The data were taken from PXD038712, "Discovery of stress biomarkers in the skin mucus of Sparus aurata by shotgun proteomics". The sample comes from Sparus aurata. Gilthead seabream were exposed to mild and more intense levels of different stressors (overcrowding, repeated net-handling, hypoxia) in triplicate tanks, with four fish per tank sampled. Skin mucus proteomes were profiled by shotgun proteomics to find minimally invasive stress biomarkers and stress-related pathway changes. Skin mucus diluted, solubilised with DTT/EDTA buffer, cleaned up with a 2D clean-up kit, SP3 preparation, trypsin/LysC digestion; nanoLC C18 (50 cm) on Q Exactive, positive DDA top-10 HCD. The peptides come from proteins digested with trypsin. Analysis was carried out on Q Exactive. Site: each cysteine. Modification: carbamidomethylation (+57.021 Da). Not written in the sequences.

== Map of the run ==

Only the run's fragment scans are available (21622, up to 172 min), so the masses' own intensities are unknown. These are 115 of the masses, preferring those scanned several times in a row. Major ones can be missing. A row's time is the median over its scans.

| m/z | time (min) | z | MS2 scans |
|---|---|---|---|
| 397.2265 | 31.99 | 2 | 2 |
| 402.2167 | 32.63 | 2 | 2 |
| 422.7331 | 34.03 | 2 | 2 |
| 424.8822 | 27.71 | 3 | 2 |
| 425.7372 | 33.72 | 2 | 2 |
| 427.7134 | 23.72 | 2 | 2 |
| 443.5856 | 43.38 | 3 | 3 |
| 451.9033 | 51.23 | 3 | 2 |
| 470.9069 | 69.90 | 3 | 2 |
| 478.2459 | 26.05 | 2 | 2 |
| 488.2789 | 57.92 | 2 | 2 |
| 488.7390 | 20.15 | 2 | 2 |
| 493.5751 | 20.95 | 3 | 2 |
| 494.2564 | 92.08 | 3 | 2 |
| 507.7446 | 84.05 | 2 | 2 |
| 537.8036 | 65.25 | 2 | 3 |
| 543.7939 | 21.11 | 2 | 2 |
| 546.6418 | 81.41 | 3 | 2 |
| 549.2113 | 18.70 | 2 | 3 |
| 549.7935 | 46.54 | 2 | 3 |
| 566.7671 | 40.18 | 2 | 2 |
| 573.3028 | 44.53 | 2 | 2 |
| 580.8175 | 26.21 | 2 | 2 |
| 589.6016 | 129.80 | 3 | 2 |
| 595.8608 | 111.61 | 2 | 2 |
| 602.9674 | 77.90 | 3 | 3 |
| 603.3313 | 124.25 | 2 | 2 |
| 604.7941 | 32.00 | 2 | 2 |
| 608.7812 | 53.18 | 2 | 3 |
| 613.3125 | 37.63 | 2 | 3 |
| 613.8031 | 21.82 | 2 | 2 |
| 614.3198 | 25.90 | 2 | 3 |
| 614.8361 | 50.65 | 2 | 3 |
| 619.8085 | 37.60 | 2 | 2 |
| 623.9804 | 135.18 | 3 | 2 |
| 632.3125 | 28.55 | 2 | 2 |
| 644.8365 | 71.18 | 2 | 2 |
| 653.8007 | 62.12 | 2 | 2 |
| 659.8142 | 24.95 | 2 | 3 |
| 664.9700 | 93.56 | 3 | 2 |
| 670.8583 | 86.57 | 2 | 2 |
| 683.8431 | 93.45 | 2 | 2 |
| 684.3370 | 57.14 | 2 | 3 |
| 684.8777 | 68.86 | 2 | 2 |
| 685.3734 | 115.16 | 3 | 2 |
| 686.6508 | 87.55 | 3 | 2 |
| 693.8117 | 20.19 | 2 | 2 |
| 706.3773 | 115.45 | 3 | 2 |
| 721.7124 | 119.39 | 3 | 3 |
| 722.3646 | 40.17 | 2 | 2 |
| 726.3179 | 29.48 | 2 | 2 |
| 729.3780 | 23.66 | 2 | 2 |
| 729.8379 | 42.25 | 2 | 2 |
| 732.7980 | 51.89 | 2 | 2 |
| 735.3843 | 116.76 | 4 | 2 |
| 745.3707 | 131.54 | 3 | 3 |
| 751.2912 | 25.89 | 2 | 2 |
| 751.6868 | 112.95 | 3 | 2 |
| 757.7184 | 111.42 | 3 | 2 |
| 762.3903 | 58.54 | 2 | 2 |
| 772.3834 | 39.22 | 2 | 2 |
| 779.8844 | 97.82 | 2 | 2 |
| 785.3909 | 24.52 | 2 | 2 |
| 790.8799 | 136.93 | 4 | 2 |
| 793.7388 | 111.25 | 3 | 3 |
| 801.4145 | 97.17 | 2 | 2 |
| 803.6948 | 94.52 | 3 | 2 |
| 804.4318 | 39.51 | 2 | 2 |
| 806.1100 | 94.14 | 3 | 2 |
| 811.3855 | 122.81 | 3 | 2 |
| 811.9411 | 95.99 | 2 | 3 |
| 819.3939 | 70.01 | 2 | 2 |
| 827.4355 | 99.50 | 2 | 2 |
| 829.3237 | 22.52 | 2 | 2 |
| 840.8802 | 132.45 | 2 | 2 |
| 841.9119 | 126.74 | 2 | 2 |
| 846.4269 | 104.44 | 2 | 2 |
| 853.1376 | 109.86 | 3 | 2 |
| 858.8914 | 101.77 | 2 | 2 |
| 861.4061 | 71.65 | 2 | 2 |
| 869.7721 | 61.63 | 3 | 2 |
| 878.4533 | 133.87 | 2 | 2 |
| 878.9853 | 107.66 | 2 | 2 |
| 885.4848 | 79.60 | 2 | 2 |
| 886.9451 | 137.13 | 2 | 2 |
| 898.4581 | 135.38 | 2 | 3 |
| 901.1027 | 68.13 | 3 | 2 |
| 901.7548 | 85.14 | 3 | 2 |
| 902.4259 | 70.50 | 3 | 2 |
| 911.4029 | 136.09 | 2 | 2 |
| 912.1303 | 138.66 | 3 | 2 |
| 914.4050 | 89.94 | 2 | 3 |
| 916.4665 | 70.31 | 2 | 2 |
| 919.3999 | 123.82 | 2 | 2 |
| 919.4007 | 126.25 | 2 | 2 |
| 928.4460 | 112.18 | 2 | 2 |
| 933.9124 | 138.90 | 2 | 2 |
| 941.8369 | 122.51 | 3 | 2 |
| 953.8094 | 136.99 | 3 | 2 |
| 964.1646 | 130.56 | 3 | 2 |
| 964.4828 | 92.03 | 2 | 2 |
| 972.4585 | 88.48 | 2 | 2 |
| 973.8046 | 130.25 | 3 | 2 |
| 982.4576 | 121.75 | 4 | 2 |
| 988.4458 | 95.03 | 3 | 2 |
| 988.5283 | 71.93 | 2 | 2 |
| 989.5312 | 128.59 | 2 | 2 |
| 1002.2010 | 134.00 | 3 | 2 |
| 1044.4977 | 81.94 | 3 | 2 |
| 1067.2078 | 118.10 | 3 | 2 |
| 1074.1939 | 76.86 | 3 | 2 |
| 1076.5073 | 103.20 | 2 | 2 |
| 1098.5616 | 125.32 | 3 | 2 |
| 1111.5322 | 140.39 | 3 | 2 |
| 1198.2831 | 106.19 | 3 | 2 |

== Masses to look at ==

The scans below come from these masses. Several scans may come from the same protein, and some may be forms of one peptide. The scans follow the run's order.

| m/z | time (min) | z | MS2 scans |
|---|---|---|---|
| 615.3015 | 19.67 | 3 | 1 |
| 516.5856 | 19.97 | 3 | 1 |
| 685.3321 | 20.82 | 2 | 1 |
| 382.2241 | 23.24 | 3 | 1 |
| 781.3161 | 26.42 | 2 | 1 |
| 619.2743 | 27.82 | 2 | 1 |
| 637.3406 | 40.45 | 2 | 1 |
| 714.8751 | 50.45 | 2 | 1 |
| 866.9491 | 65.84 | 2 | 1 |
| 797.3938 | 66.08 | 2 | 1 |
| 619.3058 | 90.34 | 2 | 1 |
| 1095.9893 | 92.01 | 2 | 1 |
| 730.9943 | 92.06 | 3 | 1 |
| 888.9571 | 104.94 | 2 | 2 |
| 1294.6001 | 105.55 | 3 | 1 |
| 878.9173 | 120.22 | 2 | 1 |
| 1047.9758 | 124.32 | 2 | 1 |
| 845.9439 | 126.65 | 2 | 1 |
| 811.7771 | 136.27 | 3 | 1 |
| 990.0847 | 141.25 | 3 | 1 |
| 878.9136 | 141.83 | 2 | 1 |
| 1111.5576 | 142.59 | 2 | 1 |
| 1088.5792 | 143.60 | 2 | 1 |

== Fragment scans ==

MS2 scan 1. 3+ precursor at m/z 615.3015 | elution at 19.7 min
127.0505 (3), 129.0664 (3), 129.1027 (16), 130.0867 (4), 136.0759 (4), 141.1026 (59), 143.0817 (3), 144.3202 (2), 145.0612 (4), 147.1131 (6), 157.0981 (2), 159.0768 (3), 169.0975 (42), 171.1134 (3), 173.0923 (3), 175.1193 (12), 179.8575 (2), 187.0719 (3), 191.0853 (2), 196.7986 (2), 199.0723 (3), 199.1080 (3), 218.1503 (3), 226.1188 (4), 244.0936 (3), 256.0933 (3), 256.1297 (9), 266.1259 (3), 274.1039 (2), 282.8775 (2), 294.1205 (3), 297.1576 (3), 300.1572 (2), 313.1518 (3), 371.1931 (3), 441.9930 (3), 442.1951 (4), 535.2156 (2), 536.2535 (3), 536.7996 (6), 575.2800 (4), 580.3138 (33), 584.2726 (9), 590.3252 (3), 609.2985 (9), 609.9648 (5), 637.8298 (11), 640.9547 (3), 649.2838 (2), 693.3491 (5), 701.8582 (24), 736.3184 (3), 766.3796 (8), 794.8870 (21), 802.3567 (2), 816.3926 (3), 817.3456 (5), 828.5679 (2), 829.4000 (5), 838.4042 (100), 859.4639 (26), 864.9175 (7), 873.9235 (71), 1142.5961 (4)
Leading candidate: PASGEQDSGRPATSTLNR [99%]
What each peak is:
* 175.1193 = y1 +R
* 590.3252 = y5
* 859.4639 = y8 +PAT
* 536.7996 = y10^2+ +GR
* 580.3138 = y11^2+ +S
* 637.8298 = y12^2+ +D
* 701.8582 = y13^2+ +Q
* 766.3796 = y14^2+ +E
* 794.8870 = y15^2+ +G
* 838.4042 = y16^2+ +S
* 873.9235 = y17^2+ +A
* 169.0975 = b2 +PA
* 256.1297 = b3 +S
* 313.1518 = b4 +G
* 442.1951 = b5 +E
* 1142.5961 = y11-17
* 693.3491 = y13-17^2+
* 829.4000 = y16-18^2+
* 864.9175 = y17-18^2+
* 141.1026 = a2
* 609.2985 = precursor-18^3+
* 127.0505 = internal SG-18
* 145.0612 = internal SG
* 159.0768 = internal AS
* 173.0923 = internal AT
* 187.0719 = internal GE
* 244.0936 = internal QD
* 256.0933 = internal SGE-18
* 274.1039 = internal SGE

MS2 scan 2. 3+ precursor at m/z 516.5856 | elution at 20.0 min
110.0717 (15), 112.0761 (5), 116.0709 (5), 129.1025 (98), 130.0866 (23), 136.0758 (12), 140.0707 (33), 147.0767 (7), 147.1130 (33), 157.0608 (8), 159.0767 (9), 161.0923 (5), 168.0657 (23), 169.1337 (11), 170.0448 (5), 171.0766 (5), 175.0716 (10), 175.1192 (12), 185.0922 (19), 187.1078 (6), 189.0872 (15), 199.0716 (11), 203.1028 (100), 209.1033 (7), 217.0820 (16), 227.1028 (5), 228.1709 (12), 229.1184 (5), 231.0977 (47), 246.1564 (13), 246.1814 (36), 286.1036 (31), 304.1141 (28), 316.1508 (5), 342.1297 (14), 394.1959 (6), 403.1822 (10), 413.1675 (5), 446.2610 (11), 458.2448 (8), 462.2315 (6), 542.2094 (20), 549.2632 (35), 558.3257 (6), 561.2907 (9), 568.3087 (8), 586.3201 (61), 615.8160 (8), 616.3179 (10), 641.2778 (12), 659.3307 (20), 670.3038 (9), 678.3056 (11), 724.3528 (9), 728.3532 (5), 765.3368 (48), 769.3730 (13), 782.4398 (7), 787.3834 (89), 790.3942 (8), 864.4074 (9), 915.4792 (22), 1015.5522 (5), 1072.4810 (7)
Leading candidate: TESSEVKPEDAEVK [99%]
What each peak is:
* 147.1130 = y1 +K
* 246.1814 = y2 +V
* 446.2610 = y4 +AE
* 561.2907 = y5 +D
* 787.3834 = y7 +PE
* 394.1959 = y7^2+
* 915.4792 = y8 +K
* 458.2448 = y8^2+
* 615.8160 = y11^2+ +SEV
* 659.3307 = y12^2+ +S
* 231.0977 = b2 +TE
* 129.1025 = y1-18
* 130.0866 = y1-17
* 228.1709 = y2-18
* 769.3730 = y7-18
* 203.1028 = a2
* 286.1036 = internal ESS-18
* 304.1141 = internal ESS
* 316.1508 = internal SEV
* 342.1297 = internal PED
* 403.1822 = internal SSEV
* 413.1675 = internal PEDA
* 542.2094 = internal PEDAE
* 641.2778 = internal PEDAEV
* 616.3179 = y11^2+ isotope

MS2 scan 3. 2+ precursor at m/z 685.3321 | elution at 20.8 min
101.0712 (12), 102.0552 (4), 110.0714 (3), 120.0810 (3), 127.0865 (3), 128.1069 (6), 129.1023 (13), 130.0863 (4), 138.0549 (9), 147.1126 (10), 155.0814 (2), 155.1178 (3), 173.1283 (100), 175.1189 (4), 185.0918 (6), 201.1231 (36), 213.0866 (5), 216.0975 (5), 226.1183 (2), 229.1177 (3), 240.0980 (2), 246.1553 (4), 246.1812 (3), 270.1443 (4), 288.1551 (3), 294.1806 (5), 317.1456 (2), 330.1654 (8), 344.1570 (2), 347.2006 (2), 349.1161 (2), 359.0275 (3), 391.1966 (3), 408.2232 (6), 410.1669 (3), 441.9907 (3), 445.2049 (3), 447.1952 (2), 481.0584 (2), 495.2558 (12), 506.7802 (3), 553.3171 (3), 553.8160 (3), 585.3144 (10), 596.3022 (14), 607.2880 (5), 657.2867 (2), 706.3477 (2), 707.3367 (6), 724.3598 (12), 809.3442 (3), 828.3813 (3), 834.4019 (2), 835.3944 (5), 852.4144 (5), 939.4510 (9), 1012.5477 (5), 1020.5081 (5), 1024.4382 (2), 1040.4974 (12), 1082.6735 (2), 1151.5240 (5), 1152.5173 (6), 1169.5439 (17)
Leading candidate: TVETSQQTSNFK [99%]
What each peak is:
* 147.1126 = y1 +K
* 294.1806 = y2 +F
* 408.2232 = y3 +N
* 495.2558 = y4 +S
* 596.3022 = y5 +T
* 724.3598 = y6 +Q
* 852.4144 = y7 +Q
* 939.4510 = y8 +S
* 1040.4974 = y9 +T
* 1169.5439 = y10 +E
* 201.1231 = b2 +TV
* 330.1654 = b3 +E
* 129.1023 = y1-18
* 130.0863 = y1-17
* 391.1966 = y3-17
* 706.3477 = y6-18
* 707.3367 = y6-17
* 834.4019 = y7-18
* 835.3944 = y7-17
* 1151.5240 = y10-18
* 1152.5173 = y10-17
* 173.1283 = a2
* 216.0975 = internal SQ
* 229.1177 = internal VE
* 317.1456 = internal TSQ
* 344.1570 = internal SQQ
* 445.2049 = internal TSQQ
* 101.0712 = immonium Q
* 102.0552 = immonium E
* 120.0810 = immonium F

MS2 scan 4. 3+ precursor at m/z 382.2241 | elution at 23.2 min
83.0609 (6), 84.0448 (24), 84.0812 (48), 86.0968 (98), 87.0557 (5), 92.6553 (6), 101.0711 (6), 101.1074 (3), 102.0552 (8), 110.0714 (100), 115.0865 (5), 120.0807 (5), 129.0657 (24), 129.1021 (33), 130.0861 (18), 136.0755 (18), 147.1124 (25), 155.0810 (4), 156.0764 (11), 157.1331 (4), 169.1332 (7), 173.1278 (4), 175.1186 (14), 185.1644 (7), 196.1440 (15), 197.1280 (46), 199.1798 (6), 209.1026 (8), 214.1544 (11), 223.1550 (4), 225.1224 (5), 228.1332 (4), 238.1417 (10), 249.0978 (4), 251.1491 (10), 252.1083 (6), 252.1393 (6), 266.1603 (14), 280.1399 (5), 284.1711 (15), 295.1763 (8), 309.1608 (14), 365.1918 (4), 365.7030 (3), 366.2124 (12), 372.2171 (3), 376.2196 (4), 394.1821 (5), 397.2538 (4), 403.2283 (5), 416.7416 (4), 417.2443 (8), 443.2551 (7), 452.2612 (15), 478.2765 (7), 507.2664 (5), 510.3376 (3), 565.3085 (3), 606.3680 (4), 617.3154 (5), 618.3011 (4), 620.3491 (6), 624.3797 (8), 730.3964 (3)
Leading candidate: QIAAHNILHK [99%]
What each peak is:
* 147.1124 = y1 +K
* 284.1711 = y2 +H
* 397.2538 = y3 +L
* 510.3376 = y4 +I
* 624.3797 = y5 +N
* 416.7416 = y7^2+ +AH
* 452.2612 = y8^2+ +A
* 129.1021 = y1-18
* 130.0861 = y1-17
* 266.1603 = y2-18
* 225.1224 = b2-17
* 295.1763 = b3-18
* 366.2124 = b4-18
* 252.1393 = b5-18^2+
* 617.3154 = b6-18
* 618.3011 = b6-17
* 309.1608 = b6-18^2+
* 730.3964 = b7-18
* 365.7030 = b7-18^2+
* 101.0711 = a1
* 214.1544 = a2
* 376.2196 = precursor-18^3+
* 209.1026 = internal AH
* 223.1550 = internal LH-28
* 228.1332 = internal NI
* 251.1491 = internal LH
* 252.1083 = internal HN
* 280.1399 = internal AAH
* 365.1918 = internal HNI
* 394.1821 = internal AAHN
* 478.2765 = internal HNIL
* 84.0448 = immonium Q-17
* 84.0812 = immonium K-17
* 86.0968 = immonium L/I
* 87.0557 = immonium N
* 101.1074 = immonium K
* 110.0714 = immonium H

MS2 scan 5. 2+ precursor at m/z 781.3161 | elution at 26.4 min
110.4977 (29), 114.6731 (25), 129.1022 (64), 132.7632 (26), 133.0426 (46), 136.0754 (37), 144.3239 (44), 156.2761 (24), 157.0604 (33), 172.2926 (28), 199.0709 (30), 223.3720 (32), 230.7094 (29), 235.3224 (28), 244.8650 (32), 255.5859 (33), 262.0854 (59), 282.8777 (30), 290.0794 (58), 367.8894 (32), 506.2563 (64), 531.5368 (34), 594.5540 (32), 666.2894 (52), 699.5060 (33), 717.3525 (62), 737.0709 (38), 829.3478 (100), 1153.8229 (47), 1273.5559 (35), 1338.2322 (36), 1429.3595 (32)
Leading candidate: CESENLYCSTGNK [90%]
What each peak is:
* 506.2563 = y5
* 666.2894 = y6 +C
* 829.3478 = y7 +Y
* 290.0794 = b2 +CE
* 129.1022 = y1-18
* 133.0426 = a1
* 262.0854 = a2
* 136.0754 = immonium Y

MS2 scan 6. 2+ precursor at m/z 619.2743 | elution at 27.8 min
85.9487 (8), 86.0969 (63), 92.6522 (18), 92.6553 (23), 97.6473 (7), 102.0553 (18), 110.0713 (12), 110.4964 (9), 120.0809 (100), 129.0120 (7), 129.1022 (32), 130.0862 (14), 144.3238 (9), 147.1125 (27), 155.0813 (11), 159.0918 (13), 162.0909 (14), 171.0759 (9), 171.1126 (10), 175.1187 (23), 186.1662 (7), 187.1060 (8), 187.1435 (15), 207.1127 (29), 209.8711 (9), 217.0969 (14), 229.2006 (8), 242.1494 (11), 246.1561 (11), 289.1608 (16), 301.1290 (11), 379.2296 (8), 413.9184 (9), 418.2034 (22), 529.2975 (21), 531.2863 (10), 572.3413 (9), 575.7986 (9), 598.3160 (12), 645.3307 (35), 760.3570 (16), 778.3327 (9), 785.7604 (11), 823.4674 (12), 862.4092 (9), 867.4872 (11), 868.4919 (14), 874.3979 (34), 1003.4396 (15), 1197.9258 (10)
Leading candidate: FSENDNLENR [99%]
What each peak is:
* 175.1187 = y1 +R
* 289.1608 = y2 +N
* 418.2034 = y3 +E
* 531.2863 = y4 +L
* 645.3307 = y5 +N
* 760.3570 = y6 +D
* 874.3979 = y7 +N
* 1003.4396 = y8 +E
* 217.0969 = b2-18
* 207.1127 = a2
* 86.0969 = immonium L/I
* 102.0553 = immonium E
* 120.0809 = immonium F

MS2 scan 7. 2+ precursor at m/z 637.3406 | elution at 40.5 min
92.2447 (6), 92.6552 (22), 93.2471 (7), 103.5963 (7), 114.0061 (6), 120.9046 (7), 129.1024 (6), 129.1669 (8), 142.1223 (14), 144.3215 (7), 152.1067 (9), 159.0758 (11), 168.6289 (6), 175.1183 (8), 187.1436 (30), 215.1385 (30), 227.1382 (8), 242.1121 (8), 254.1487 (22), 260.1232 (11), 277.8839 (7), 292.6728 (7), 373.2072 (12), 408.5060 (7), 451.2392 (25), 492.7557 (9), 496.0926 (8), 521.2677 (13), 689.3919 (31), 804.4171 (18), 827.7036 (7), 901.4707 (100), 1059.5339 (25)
Leading candidate: LTGTPDSSLVQR [90%]
What each peak is:
* 175.1183 = y1 +R
* 689.3919 = y6
* 804.4171 = y7 +D
* 901.4707 = y8 +P
* 451.2392 = y8^2+
* 1059.5339 = y10 +GT
* 215.1385 = b2 +LT
* 373.2072 = b4 +GT
* 492.7557 = y9-18^2+
* 521.2677 = y10-18^2+
* 254.1487 = b3-18
* 187.1436 = a2
* 159.0758 = internal TG
* 242.1121 = internal TGT-18
* 260.1232 = internal TGT

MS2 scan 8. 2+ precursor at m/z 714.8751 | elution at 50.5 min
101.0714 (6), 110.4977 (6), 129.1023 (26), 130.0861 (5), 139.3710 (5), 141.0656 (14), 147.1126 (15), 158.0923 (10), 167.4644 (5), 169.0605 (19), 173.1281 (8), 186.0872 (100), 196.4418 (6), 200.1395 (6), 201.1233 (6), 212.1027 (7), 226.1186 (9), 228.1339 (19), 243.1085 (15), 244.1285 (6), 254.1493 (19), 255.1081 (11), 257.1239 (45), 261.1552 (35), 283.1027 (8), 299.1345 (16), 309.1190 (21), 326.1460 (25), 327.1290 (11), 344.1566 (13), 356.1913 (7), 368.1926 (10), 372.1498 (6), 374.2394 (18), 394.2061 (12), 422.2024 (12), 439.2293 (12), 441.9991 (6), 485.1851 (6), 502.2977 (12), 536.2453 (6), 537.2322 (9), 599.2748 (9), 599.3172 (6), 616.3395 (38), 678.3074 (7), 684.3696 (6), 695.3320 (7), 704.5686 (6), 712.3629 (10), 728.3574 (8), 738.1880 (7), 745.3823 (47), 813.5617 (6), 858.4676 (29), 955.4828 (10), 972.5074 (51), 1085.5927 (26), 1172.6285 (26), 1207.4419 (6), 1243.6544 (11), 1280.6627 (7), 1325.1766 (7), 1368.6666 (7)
Leading candidate: ANASLNLENQINK [99%]
What each peak is:
* 147.1126 = y1 +K
* 261.1552 = y2 +N
* 374.2394 = y3 +I
* 502.2977 = y4 +Q
* 616.3395 = y5 +N
* 745.3823 = y6 +E
* 858.4676 = y7 +L
* 972.5074 = y8 +N
* 1085.5927 = y9 +L
* 1172.6285 = y10 +S
* 1243.6544 = y11 +A
* 186.0872 = b2 +AN
* 257.1239 = b3 +A
* 344.1566 = b4 +S
* 684.3696 = b7 +LNL
* 129.1023 = y1-18
* 130.0861 = y1-17
* 244.1285 = y2-17
* 599.3172 = y5-17
* 728.3574 = y6-17
* 955.4828 = y8-17
* 169.0605 = b2-17
* 326.1460 = b4-18
* 327.1290 = b4-17
* 439.2293 = b5-18
* 158.0923 = a2
* 173.1281 = internal SL-28
* 200.1395 = internal LN-28
* 201.1233 = internal SL
* 228.1339 = internal LN
* 243.1085 = internal NQ
* 356.1913 = internal NQI
* 372.1498 = internal ENQ
* 101.0714 = immonium Q

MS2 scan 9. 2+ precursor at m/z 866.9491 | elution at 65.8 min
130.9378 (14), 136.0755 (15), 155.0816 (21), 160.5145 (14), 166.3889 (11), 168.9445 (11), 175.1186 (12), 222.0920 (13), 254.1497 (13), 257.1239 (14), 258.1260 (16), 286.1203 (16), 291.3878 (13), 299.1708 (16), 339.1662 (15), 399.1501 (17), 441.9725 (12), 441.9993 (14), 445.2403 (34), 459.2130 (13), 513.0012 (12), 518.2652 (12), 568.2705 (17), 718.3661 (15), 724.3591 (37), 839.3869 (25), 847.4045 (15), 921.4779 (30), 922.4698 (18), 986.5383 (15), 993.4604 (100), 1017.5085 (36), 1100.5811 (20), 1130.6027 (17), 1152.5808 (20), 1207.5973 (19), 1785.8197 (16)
Leading candidate: AVQQVTLPGN(+0.98)GVGYSNK [90%]
What each peak is:
* 568.2705 = y5
* 724.3591 = y7 +GV
* 839.3869 = y8 +N(+0.98)
* 993.4604 = y10 +PG
* 1207.5973 = y12 +TL
* 299.1708 = b3 +AVQ
* 136.0755 = immonium Y

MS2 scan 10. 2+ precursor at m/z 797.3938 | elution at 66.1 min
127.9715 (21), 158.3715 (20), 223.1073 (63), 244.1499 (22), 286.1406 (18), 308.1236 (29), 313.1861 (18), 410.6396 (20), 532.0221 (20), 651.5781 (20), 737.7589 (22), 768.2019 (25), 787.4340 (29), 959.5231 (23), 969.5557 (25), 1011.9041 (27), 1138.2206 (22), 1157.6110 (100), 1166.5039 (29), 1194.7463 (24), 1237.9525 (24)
Leading candidate: SYGEPTTAEGVVLDR [90%]
What each peak is:
* 787.4340 = y7
* 959.5231 = y9 +TA
* 1157.6110 = y11 +PT
* 308.1236 = b3 +SYG
* 223.1073 = a2
* 286.1406 = internal EGV

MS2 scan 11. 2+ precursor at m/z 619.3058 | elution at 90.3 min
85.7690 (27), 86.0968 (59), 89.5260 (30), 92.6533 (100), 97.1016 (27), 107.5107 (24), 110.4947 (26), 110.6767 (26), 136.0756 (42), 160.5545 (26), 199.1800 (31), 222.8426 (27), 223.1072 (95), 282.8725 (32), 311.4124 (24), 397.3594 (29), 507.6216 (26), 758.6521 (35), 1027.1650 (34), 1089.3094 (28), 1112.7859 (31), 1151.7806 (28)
Leading candidate: unassigned

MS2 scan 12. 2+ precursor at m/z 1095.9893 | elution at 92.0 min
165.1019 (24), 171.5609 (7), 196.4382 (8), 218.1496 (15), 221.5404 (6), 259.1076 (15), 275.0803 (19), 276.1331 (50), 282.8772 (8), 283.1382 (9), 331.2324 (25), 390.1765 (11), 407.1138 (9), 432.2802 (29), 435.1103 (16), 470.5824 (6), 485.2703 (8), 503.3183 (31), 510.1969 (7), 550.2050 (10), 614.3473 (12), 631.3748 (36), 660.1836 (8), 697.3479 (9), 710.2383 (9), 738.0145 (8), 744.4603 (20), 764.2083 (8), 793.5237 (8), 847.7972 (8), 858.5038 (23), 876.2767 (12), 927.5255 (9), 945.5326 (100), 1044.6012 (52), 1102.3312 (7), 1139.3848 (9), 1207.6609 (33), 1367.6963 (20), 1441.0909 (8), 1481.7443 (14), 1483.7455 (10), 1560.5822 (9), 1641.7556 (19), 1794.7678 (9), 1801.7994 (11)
Leading candidate: FQNCCNCYVSNLQATLAK [99%]
What each peak is:
* 218.1496 = y2 +AK
* 331.2324 = y3 +L
* 432.2802 = y4 +T
* 503.3183 = y5 +A
* 631.3748 = y6 +Q
* 744.4603 = y7 +L
* 858.5038 = y8 +N
* 945.5326 = y9 +S
* 1044.6012 = y10 +V
* 1207.6609 = y11 +Y
* 1367.6963 = y12 +C
* 1481.7443 = y13 +N
* 1641.7556 = y14 +C
* 1801.7994 = y15 +C
* 276.1331 = b2 +FQ
* 390.1765 = b3 +N
* 550.2050 = b4 +C
* 710.2383 = b5 +C
* 1560.5822 = b12
* 614.3473 = y6-17
* 927.5255 = y9-18
* 259.1076 = b2-17
* 275.0803 = internal NC
* 435.1103 = internal NCC
* 510.1969 = internal CYVS

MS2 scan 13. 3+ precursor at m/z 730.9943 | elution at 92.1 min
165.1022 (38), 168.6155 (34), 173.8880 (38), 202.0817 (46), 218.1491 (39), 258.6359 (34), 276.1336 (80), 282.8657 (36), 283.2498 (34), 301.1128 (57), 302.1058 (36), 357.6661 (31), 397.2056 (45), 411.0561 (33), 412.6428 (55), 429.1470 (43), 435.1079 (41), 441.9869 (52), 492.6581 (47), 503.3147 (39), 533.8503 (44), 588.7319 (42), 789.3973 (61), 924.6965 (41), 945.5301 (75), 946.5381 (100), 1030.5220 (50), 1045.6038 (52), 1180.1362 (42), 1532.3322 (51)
Same neutral mass as scan 12, in a different charge state and at about the same time. The peaks in common include that scan's b2, y2, y5 and y9.
Leading candidate: FQNCCNCYVSNLQATLAK [60%]; none of these [40%]
What each peak is:
* 218.1491 = y2 +AK
* 503.3147 = y5 +ATL
* 945.5301 = y9
* 276.1336 = b2 +FQ

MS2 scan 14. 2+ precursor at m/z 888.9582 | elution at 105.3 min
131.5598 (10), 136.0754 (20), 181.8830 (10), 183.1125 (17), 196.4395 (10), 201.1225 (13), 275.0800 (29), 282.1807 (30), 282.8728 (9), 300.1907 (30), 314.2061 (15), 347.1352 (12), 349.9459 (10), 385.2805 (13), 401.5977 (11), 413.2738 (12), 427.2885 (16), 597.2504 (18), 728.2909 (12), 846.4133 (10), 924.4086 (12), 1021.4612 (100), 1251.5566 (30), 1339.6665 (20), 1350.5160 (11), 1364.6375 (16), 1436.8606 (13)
Leading candidate: VTVLITEPPVMYGDDK [99%]
What each peak is:
* 597.2504 = y5
* 728.2909 = y6 +M
* 924.4086 = y8 +PV
* 1021.4612 = y9 +P
* 1251.5566 = y11 +TE
* 1364.6375 = y12 +I
* 201.1225 = b2 +VT
* 300.1907 = b3 +V
* 413.2738 = b4 +L
* 183.1125 = b2-18
* 282.1807 = b3-18
* 385.2805 = a4
* 314.2061 = internal TVL
* 427.2885 = internal TVLI
* 136.0754 = immonium Y

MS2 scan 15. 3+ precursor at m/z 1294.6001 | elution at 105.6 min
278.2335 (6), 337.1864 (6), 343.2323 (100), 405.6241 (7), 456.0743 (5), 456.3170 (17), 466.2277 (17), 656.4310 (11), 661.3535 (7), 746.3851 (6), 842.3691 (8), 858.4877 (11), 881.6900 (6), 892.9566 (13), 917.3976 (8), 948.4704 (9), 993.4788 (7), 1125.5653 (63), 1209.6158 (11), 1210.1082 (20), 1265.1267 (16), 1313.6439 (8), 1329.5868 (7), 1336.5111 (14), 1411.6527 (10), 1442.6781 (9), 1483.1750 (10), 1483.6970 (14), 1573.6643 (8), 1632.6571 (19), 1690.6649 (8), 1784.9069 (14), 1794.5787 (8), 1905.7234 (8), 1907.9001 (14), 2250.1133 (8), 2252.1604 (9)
Leading candidate: LGLSCEEQGSCDQPAPPAAEPQKEEEWSDSLIPVK [90%]
What each peak is:
* 343.2323 = y3 +PVK
* 456.3170 = y4 +I
* 656.4310 = y6 +SL
* 858.4877 = y8 +SD
* 1784.9069 = y15
* 892.9566 = y15^2+
* 2250.1133 = y20
* 1125.5653 = y20^2+
* 1209.6158 = y22^2+ +PA
* 1483.1750 = y27^2+
* 917.3976 = b8
* 1336.5111 = b12
* 1632.6571 = b15 +QPA
* 948.4704 = y16-18^2+
* 1265.1267 = y23-17^2+
* 337.1864 = internal APPA
* 466.2277 = internal PPAAE
* 1210.1082 = y22^2+ isotope

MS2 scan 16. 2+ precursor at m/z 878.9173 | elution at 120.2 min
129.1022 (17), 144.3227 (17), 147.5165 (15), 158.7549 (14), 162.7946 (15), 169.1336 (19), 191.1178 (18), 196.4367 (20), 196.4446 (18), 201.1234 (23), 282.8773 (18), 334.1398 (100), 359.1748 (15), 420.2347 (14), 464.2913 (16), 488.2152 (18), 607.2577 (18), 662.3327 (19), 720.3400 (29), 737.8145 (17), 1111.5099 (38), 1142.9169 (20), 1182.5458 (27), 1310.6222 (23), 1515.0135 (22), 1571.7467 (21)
Leading candidate: FADLGAAYEVLSDEEK [90%]
What each peak is:
* 607.2577 = y5
* 720.3400 = y6 +L
* 1111.5099 = y9 +YEV
* 1182.5458 = y10 +A
* 1310.6222 = y12 +GA
* 334.1398 = b3 +FAD
* 129.1022 = y1-18
* 191.1178 = a2
* 201.1234 = internal LS

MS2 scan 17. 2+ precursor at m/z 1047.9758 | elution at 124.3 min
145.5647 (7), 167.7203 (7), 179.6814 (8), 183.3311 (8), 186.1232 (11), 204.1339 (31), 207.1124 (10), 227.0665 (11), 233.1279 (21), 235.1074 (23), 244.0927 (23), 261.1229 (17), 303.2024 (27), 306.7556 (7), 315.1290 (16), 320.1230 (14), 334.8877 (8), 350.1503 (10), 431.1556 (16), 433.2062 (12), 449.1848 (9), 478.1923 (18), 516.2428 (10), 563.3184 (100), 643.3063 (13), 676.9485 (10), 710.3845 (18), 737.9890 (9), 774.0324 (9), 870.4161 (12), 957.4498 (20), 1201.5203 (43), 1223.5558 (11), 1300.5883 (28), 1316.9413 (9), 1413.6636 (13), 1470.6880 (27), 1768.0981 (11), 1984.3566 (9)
Leading candidate: YAQDFGLVDESCFPYVGK [99%]
What each peak is:
* 204.1339 = y2 +GK
* 303.2024 = y3 +V
* 563.3184 = y5 +PY
* 710.3845 = y6 +F
* 870.4161 = y7 +C
* 957.4498 = y8 +S
* 1201.5203 = y10 +DE
* 1300.5883 = y11 +V
* 1413.6636 = y12 +L
* 1470.6880 = y13 +G
* 235.1074 = b2 +YA
* 478.1923 = b4 +QD
* 186.1232 = y2-18
* 207.1124 = a2
* 233.1279 = internal PY-28
* 244.0927 = internal QD
* 261.1229 = internal PY
* 315.1290 = internal AQD
* 320.1230 = internal DFG
* 433.2062 = internal DFGL

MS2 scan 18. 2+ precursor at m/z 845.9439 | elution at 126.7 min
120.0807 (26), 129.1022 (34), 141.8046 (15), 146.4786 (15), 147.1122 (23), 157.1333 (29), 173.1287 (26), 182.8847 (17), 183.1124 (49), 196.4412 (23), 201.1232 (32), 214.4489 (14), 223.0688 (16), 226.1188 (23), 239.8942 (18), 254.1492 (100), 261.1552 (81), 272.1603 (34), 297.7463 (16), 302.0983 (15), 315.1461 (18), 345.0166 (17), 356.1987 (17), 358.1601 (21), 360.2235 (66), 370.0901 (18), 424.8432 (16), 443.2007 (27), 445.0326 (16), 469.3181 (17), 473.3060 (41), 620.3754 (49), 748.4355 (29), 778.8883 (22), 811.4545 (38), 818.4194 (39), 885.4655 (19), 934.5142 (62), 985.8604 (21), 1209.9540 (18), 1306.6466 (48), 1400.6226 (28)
Leading candidate: LSALDEQWQFLVNK [99%]
What each peak is:
* 147.1122 = y1 +K
* 261.1552 = y2 +N
* 360.2235 = y3 +V
* 473.3060 = y4 +L
* 620.3754 = y5 +F
* 748.4355 = y6 +Q
* 934.5142 = y7 +W
* 1306.6466 = y10 +DEQ
* 201.1232 = b2 +LS
* 272.1603 = b3 +A
* 129.1022 = y1-18
* 183.1124 = b2-18
* 254.1492 = b3-18
* 173.1287 = a2
* 315.1461 = internal QW
* 358.1601 = internal LDE
* 443.2007 = internal QWQ
* 120.0807 = immonium F

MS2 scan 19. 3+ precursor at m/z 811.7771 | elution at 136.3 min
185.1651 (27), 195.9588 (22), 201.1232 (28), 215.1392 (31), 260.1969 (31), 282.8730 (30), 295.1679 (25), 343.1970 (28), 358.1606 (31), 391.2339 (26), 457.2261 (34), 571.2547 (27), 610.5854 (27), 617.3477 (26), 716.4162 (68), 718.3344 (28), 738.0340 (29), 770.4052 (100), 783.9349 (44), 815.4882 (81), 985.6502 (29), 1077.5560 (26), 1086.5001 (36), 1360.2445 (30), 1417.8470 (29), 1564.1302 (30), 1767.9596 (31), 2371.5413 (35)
Leading candidate: ITQLENAPPPVEESIVVEEVLK [90%]
What each peak is:
* 260.1969 = y2 +LK
* 617.3477 = y5 +EEV
* 716.4162 = y6 +V
* 815.4882 = y7 +V
* 783.9349 = y14^2+
* 215.1392 = b2 +IT
* 343.1970 = b3 +Q
* 770.4052 = b7
* 201.1232 = internal SI
* 358.1606 = internal VEE
* 391.2339 = internal PPPV
* 457.2261 = internal VVEE

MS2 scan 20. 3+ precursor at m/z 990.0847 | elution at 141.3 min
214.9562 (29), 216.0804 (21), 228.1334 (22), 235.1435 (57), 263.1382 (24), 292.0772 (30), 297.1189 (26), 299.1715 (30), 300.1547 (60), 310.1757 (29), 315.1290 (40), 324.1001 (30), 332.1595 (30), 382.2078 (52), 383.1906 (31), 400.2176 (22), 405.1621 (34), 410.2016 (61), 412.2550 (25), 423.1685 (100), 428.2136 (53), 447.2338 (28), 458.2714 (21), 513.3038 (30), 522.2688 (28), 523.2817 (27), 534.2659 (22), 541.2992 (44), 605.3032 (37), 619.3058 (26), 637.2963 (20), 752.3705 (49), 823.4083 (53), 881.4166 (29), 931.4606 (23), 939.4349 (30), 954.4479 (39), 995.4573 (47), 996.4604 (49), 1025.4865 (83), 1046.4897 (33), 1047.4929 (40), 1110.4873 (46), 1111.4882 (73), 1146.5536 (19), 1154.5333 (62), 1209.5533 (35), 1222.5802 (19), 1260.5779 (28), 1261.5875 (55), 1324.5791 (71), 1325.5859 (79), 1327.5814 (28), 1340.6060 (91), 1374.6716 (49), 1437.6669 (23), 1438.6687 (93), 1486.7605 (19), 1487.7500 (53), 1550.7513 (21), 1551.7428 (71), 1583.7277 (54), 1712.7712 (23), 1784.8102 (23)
Leading candidate: VYCMLGDGECAEGSVWEAMAFASHYK [99%]
What each peak is:
* 310.1757 = y2 +YK
* 447.2338 = y3 +H
* 534.2659 = y4 +S
* 605.3032 = y5 +A
* 752.3705 = y6 +F
* 823.4083 = y7 +A
* 954.4479 = y8 +M
* 1025.4865 = y9 +A
* 1154.5333 = y10 +E
* 1340.6060 = y11 +W
* 1583.7277 = y14 +GSV
* 1712.7712 = y15 +E
* 263.1382 = b2 +VY
* 423.1685 = b3 +C
* 405.1621 = b3-18
* 235.1435 = a2
Probably mixed in: EAGGILLDVDGGPFDLM(+15.99)SR (2+, m/z 989.48): b4 315.1290, b5 428.2136, y4 522.2688, b6 541.2992, y5 637.2963, y7 881.4166, y9 995.4573, y10 1110.4873, y11 1209.5533, y12 1324.5791, y13 1437.6669, y14 1550.7513

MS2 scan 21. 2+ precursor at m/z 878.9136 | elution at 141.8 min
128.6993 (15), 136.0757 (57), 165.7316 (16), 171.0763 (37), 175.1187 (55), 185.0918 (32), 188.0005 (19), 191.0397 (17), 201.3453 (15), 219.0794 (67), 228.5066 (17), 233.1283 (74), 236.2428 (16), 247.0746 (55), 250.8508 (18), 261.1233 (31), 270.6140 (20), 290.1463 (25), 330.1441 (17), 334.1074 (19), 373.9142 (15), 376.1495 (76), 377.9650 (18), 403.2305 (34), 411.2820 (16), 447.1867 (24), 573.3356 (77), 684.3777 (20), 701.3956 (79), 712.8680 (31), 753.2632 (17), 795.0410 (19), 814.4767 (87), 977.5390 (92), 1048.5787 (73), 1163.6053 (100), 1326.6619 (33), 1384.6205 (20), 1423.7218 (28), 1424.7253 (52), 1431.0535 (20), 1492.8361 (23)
Leading candidate: DMSPYDAYLQGLIDR [99%]
What each peak is:
* 175.1187 = y1 +R
* 290.1463 = y2 +D
* 403.2305 = y3 +I
* 573.3356 = y5 +GL
* 701.3956 = y6 +Q
* 814.4767 = y7 +L
* 977.5390 = y8 +Y
* 1048.5787 = y9 +A
* 1163.6053 = y10 +D
* 1326.6619 = y11 +Y
* 1423.7218 = y12 +P
* 247.0746 = b2 +DM
* 334.1074 = b3 +S
* 219.0794 = a2
* 185.0918 = internal SP
* 233.1283 = internal PY-28
* 261.1233 = internal PY
* 376.1495 = internal PYD
* 447.1867 = internal PYDA
* 136.0757 = immonium Y

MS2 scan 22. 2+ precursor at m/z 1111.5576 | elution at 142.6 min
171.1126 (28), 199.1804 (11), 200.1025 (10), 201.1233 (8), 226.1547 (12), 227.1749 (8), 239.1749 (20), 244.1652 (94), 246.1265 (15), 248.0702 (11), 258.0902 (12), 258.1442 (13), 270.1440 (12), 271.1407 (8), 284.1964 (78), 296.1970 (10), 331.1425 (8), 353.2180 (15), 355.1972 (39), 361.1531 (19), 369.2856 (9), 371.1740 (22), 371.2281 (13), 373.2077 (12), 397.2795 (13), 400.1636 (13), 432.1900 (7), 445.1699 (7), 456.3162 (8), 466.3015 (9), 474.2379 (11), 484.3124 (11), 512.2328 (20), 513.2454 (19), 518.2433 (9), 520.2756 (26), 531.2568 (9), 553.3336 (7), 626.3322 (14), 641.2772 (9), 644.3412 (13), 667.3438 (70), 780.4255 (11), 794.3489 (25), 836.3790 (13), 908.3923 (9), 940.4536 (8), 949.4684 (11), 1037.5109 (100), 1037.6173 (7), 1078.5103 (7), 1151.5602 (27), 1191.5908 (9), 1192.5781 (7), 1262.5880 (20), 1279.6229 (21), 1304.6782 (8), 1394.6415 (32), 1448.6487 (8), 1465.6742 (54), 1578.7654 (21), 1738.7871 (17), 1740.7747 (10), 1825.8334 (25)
Leading candidate: GLLLSCIADQNPCIFFEPK [99%]
What each peak is:
* 244.1652 = y2 +PK
* 373.2077 = y3 +E
* 520.2756 = y4 +F
* 667.3438 = y5 +F
* 780.4255 = y6 +I
* 940.4536 = y7 +C
* 1037.5109 = y8 +P
* 1151.5602 = y9 +N
* 1279.6229 = y10 +Q
* 1394.6415 = y11 +D
* 1465.6742 = y12 +A
* 1578.7654 = y13 +I
* 1738.7871 = y14 +C
* 1825.8334 = y15 +S
* 171.1126 = b2 +GL
* 284.1964 = b3 +L
* 397.2795 = b4 +L
* 484.3124 = b5 +S
* 644.3412 = b6 +C
* 226.1547 = y2-18
* 355.1972 = y3-18
* 1262.5880 = y10-17
* 1448.6487 = y12-17
* 466.3015 = b5-18
* 626.3322 = b6-18
* 369.2856 = a4
* 456.3162 = a5
* 199.1804 = internal LL-28
* 201.1233 = internal LS
* 227.1749 = internal LL
* 248.0702 = internal SC
* 258.0902 = internal PC
* 361.1531 = internal LSC
* 371.1740 = internal PCI
* 432.1900 = internal SCIA
* 474.2379 = internal LLSC
* 518.2433 = internal PCIF
* 794.3489 = internal PCIFFE

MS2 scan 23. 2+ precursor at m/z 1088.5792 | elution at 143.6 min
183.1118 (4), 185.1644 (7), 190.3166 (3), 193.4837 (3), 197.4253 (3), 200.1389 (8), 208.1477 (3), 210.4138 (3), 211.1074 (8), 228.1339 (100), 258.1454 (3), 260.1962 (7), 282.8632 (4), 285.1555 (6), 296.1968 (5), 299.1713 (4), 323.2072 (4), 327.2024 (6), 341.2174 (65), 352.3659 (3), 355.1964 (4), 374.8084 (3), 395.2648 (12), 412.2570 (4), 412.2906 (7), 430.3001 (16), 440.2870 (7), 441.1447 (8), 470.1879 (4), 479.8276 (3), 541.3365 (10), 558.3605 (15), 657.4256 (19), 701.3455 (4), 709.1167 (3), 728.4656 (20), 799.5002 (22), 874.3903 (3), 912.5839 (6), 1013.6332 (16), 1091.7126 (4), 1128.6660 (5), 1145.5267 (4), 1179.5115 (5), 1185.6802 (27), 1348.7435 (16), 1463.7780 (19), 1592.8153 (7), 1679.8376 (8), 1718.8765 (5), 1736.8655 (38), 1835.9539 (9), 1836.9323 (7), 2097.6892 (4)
Leading candidate: LNLVGSEDYGDTLAAVQGLLK [99%]
What each peak is:
* 260.1962 = y2 +LK
* 430.3001 = y4 +GL
* 558.3605 = y5 +Q
* 657.4256 = y6 +V
* 728.4656 = y7 +A
* 799.5002 = y8 +A
* 912.5839 = y9 +L
* 1013.6332 = y10 +T
* 1128.6660 = y11 +D
* 1185.6802 = y12 +G
* 1348.7435 = y13 +Y
* 1463.7780 = y14 +D
* 1592.8153 = y15 +E
* 1679.8376 = y16 +S
* 1736.8655 = y17 +G
* 228.1339 = b2 +LN
* 341.2174 = b3 +L
* 440.2870 = b4 +V
* 412.2906 = y4-18
* 541.3365 = y5-17
* 211.1074 = b2-17
* 323.2072 = b3-18
* 200.1389 = a2
* 285.1555 = internal VQG
* 299.1713 = internal AVQ
* 327.2024 = internal NLV
* 412.2570 = internal QGLL

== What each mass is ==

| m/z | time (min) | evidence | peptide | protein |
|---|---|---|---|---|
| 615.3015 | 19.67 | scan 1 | PASGEQDSGRPATSTLNR | EIF4G1 |
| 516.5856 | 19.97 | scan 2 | TESSEVKPEDAEVK | CHD4 |
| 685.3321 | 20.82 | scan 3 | TVETSQQTSNFK | B30.2/SPRY domain-containing protein (A0A671Y2X0) |
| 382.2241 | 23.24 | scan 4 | QIAAHNILHK | evpla |
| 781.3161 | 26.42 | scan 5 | CESENLYCSTGNK | si:ch211-212d10.1 |
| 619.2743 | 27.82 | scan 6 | FSENDNLENR | PARP3 |
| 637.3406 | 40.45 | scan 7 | LTGTPDSSLVQR | mitogen-activated protein kinase (A0A671U8S3) |
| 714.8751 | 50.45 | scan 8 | ANASLNLENQINK | evpla |
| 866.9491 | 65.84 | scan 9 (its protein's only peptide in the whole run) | AVQQVTLPGN(+0.98)GVGYSNK | Olfactomedin-like (A0A671WGU0) (rests on one peptide) |
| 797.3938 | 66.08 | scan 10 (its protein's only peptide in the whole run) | SYGEPTTAEGVVLDR | ATP8B1 (rests on one peptide) |
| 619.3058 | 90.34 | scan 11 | unknown | - |
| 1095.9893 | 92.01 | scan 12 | FQNCCNCYVSNLQATLAK | B30.2/SPRY domain-containing protein (A0A671Y2X0) |
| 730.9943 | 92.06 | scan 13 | FQNCCNCYVSNLQATLAK (uncertain) | B30.2/SPRY domain-containing protein (A0A671Y2X0), if the peptide is right |
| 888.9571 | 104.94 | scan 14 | VTVLITEPPVMYGDDK | Kallikrein-15-like (A0A671VXU5) |
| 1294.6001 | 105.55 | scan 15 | LGLSCEEQGSCDQPAPPAAEPQKEEEWSDSLIPVK | casp1 |
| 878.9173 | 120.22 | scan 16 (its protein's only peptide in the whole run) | FADLGAAYEVLSDEEK | DNAJB11 (rests on one peptide) |
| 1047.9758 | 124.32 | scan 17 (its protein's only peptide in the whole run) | YAQDFGLVDESCFPYVGK | CTSC (rests on one peptide) |
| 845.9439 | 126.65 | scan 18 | LSALDEQWQFLVNK | SPTAN1 |
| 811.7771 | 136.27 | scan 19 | ITQLENAPPPVEESIVVEEVLK | evpla |
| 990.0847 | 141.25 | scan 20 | VYCMLGDGECAEGSVWEAMAFASHYK | TKTL2 |
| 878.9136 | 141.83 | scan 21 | DMSPYDAYLQGLIDR | evpla |
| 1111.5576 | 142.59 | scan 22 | GLLLSCIADQNPCIFFEPK | BCKDHB |
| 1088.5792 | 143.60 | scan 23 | LNLVGSEDYGDTLAAVQGLLK | SPTAN1 |

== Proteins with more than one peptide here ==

- Scans 3 and 12: 2 peptides of B30.2/SPRY domain-containing protein (LOC115570627, A0A671Y2X0). These scans cover residues 44-55 and 310-327 of its 702 residues. Scan 13 may belong here too.
- Scans 4, 8, 19 and 21: 4 peptides of Envoplakin a (evpla, A0A671YGU6). These scans cover residues 162-171, 607-619, 1419-1440 and 1668-1682 of its 1991 residues.
- Scans 18 and 23: 2 peptides of Spectrin alpha chain, non-erythrocytic 1 (SPTAN1, A0A671Y1M2). These scans cover residues 1621-1634 and 1878-1898 of its 2481 residues.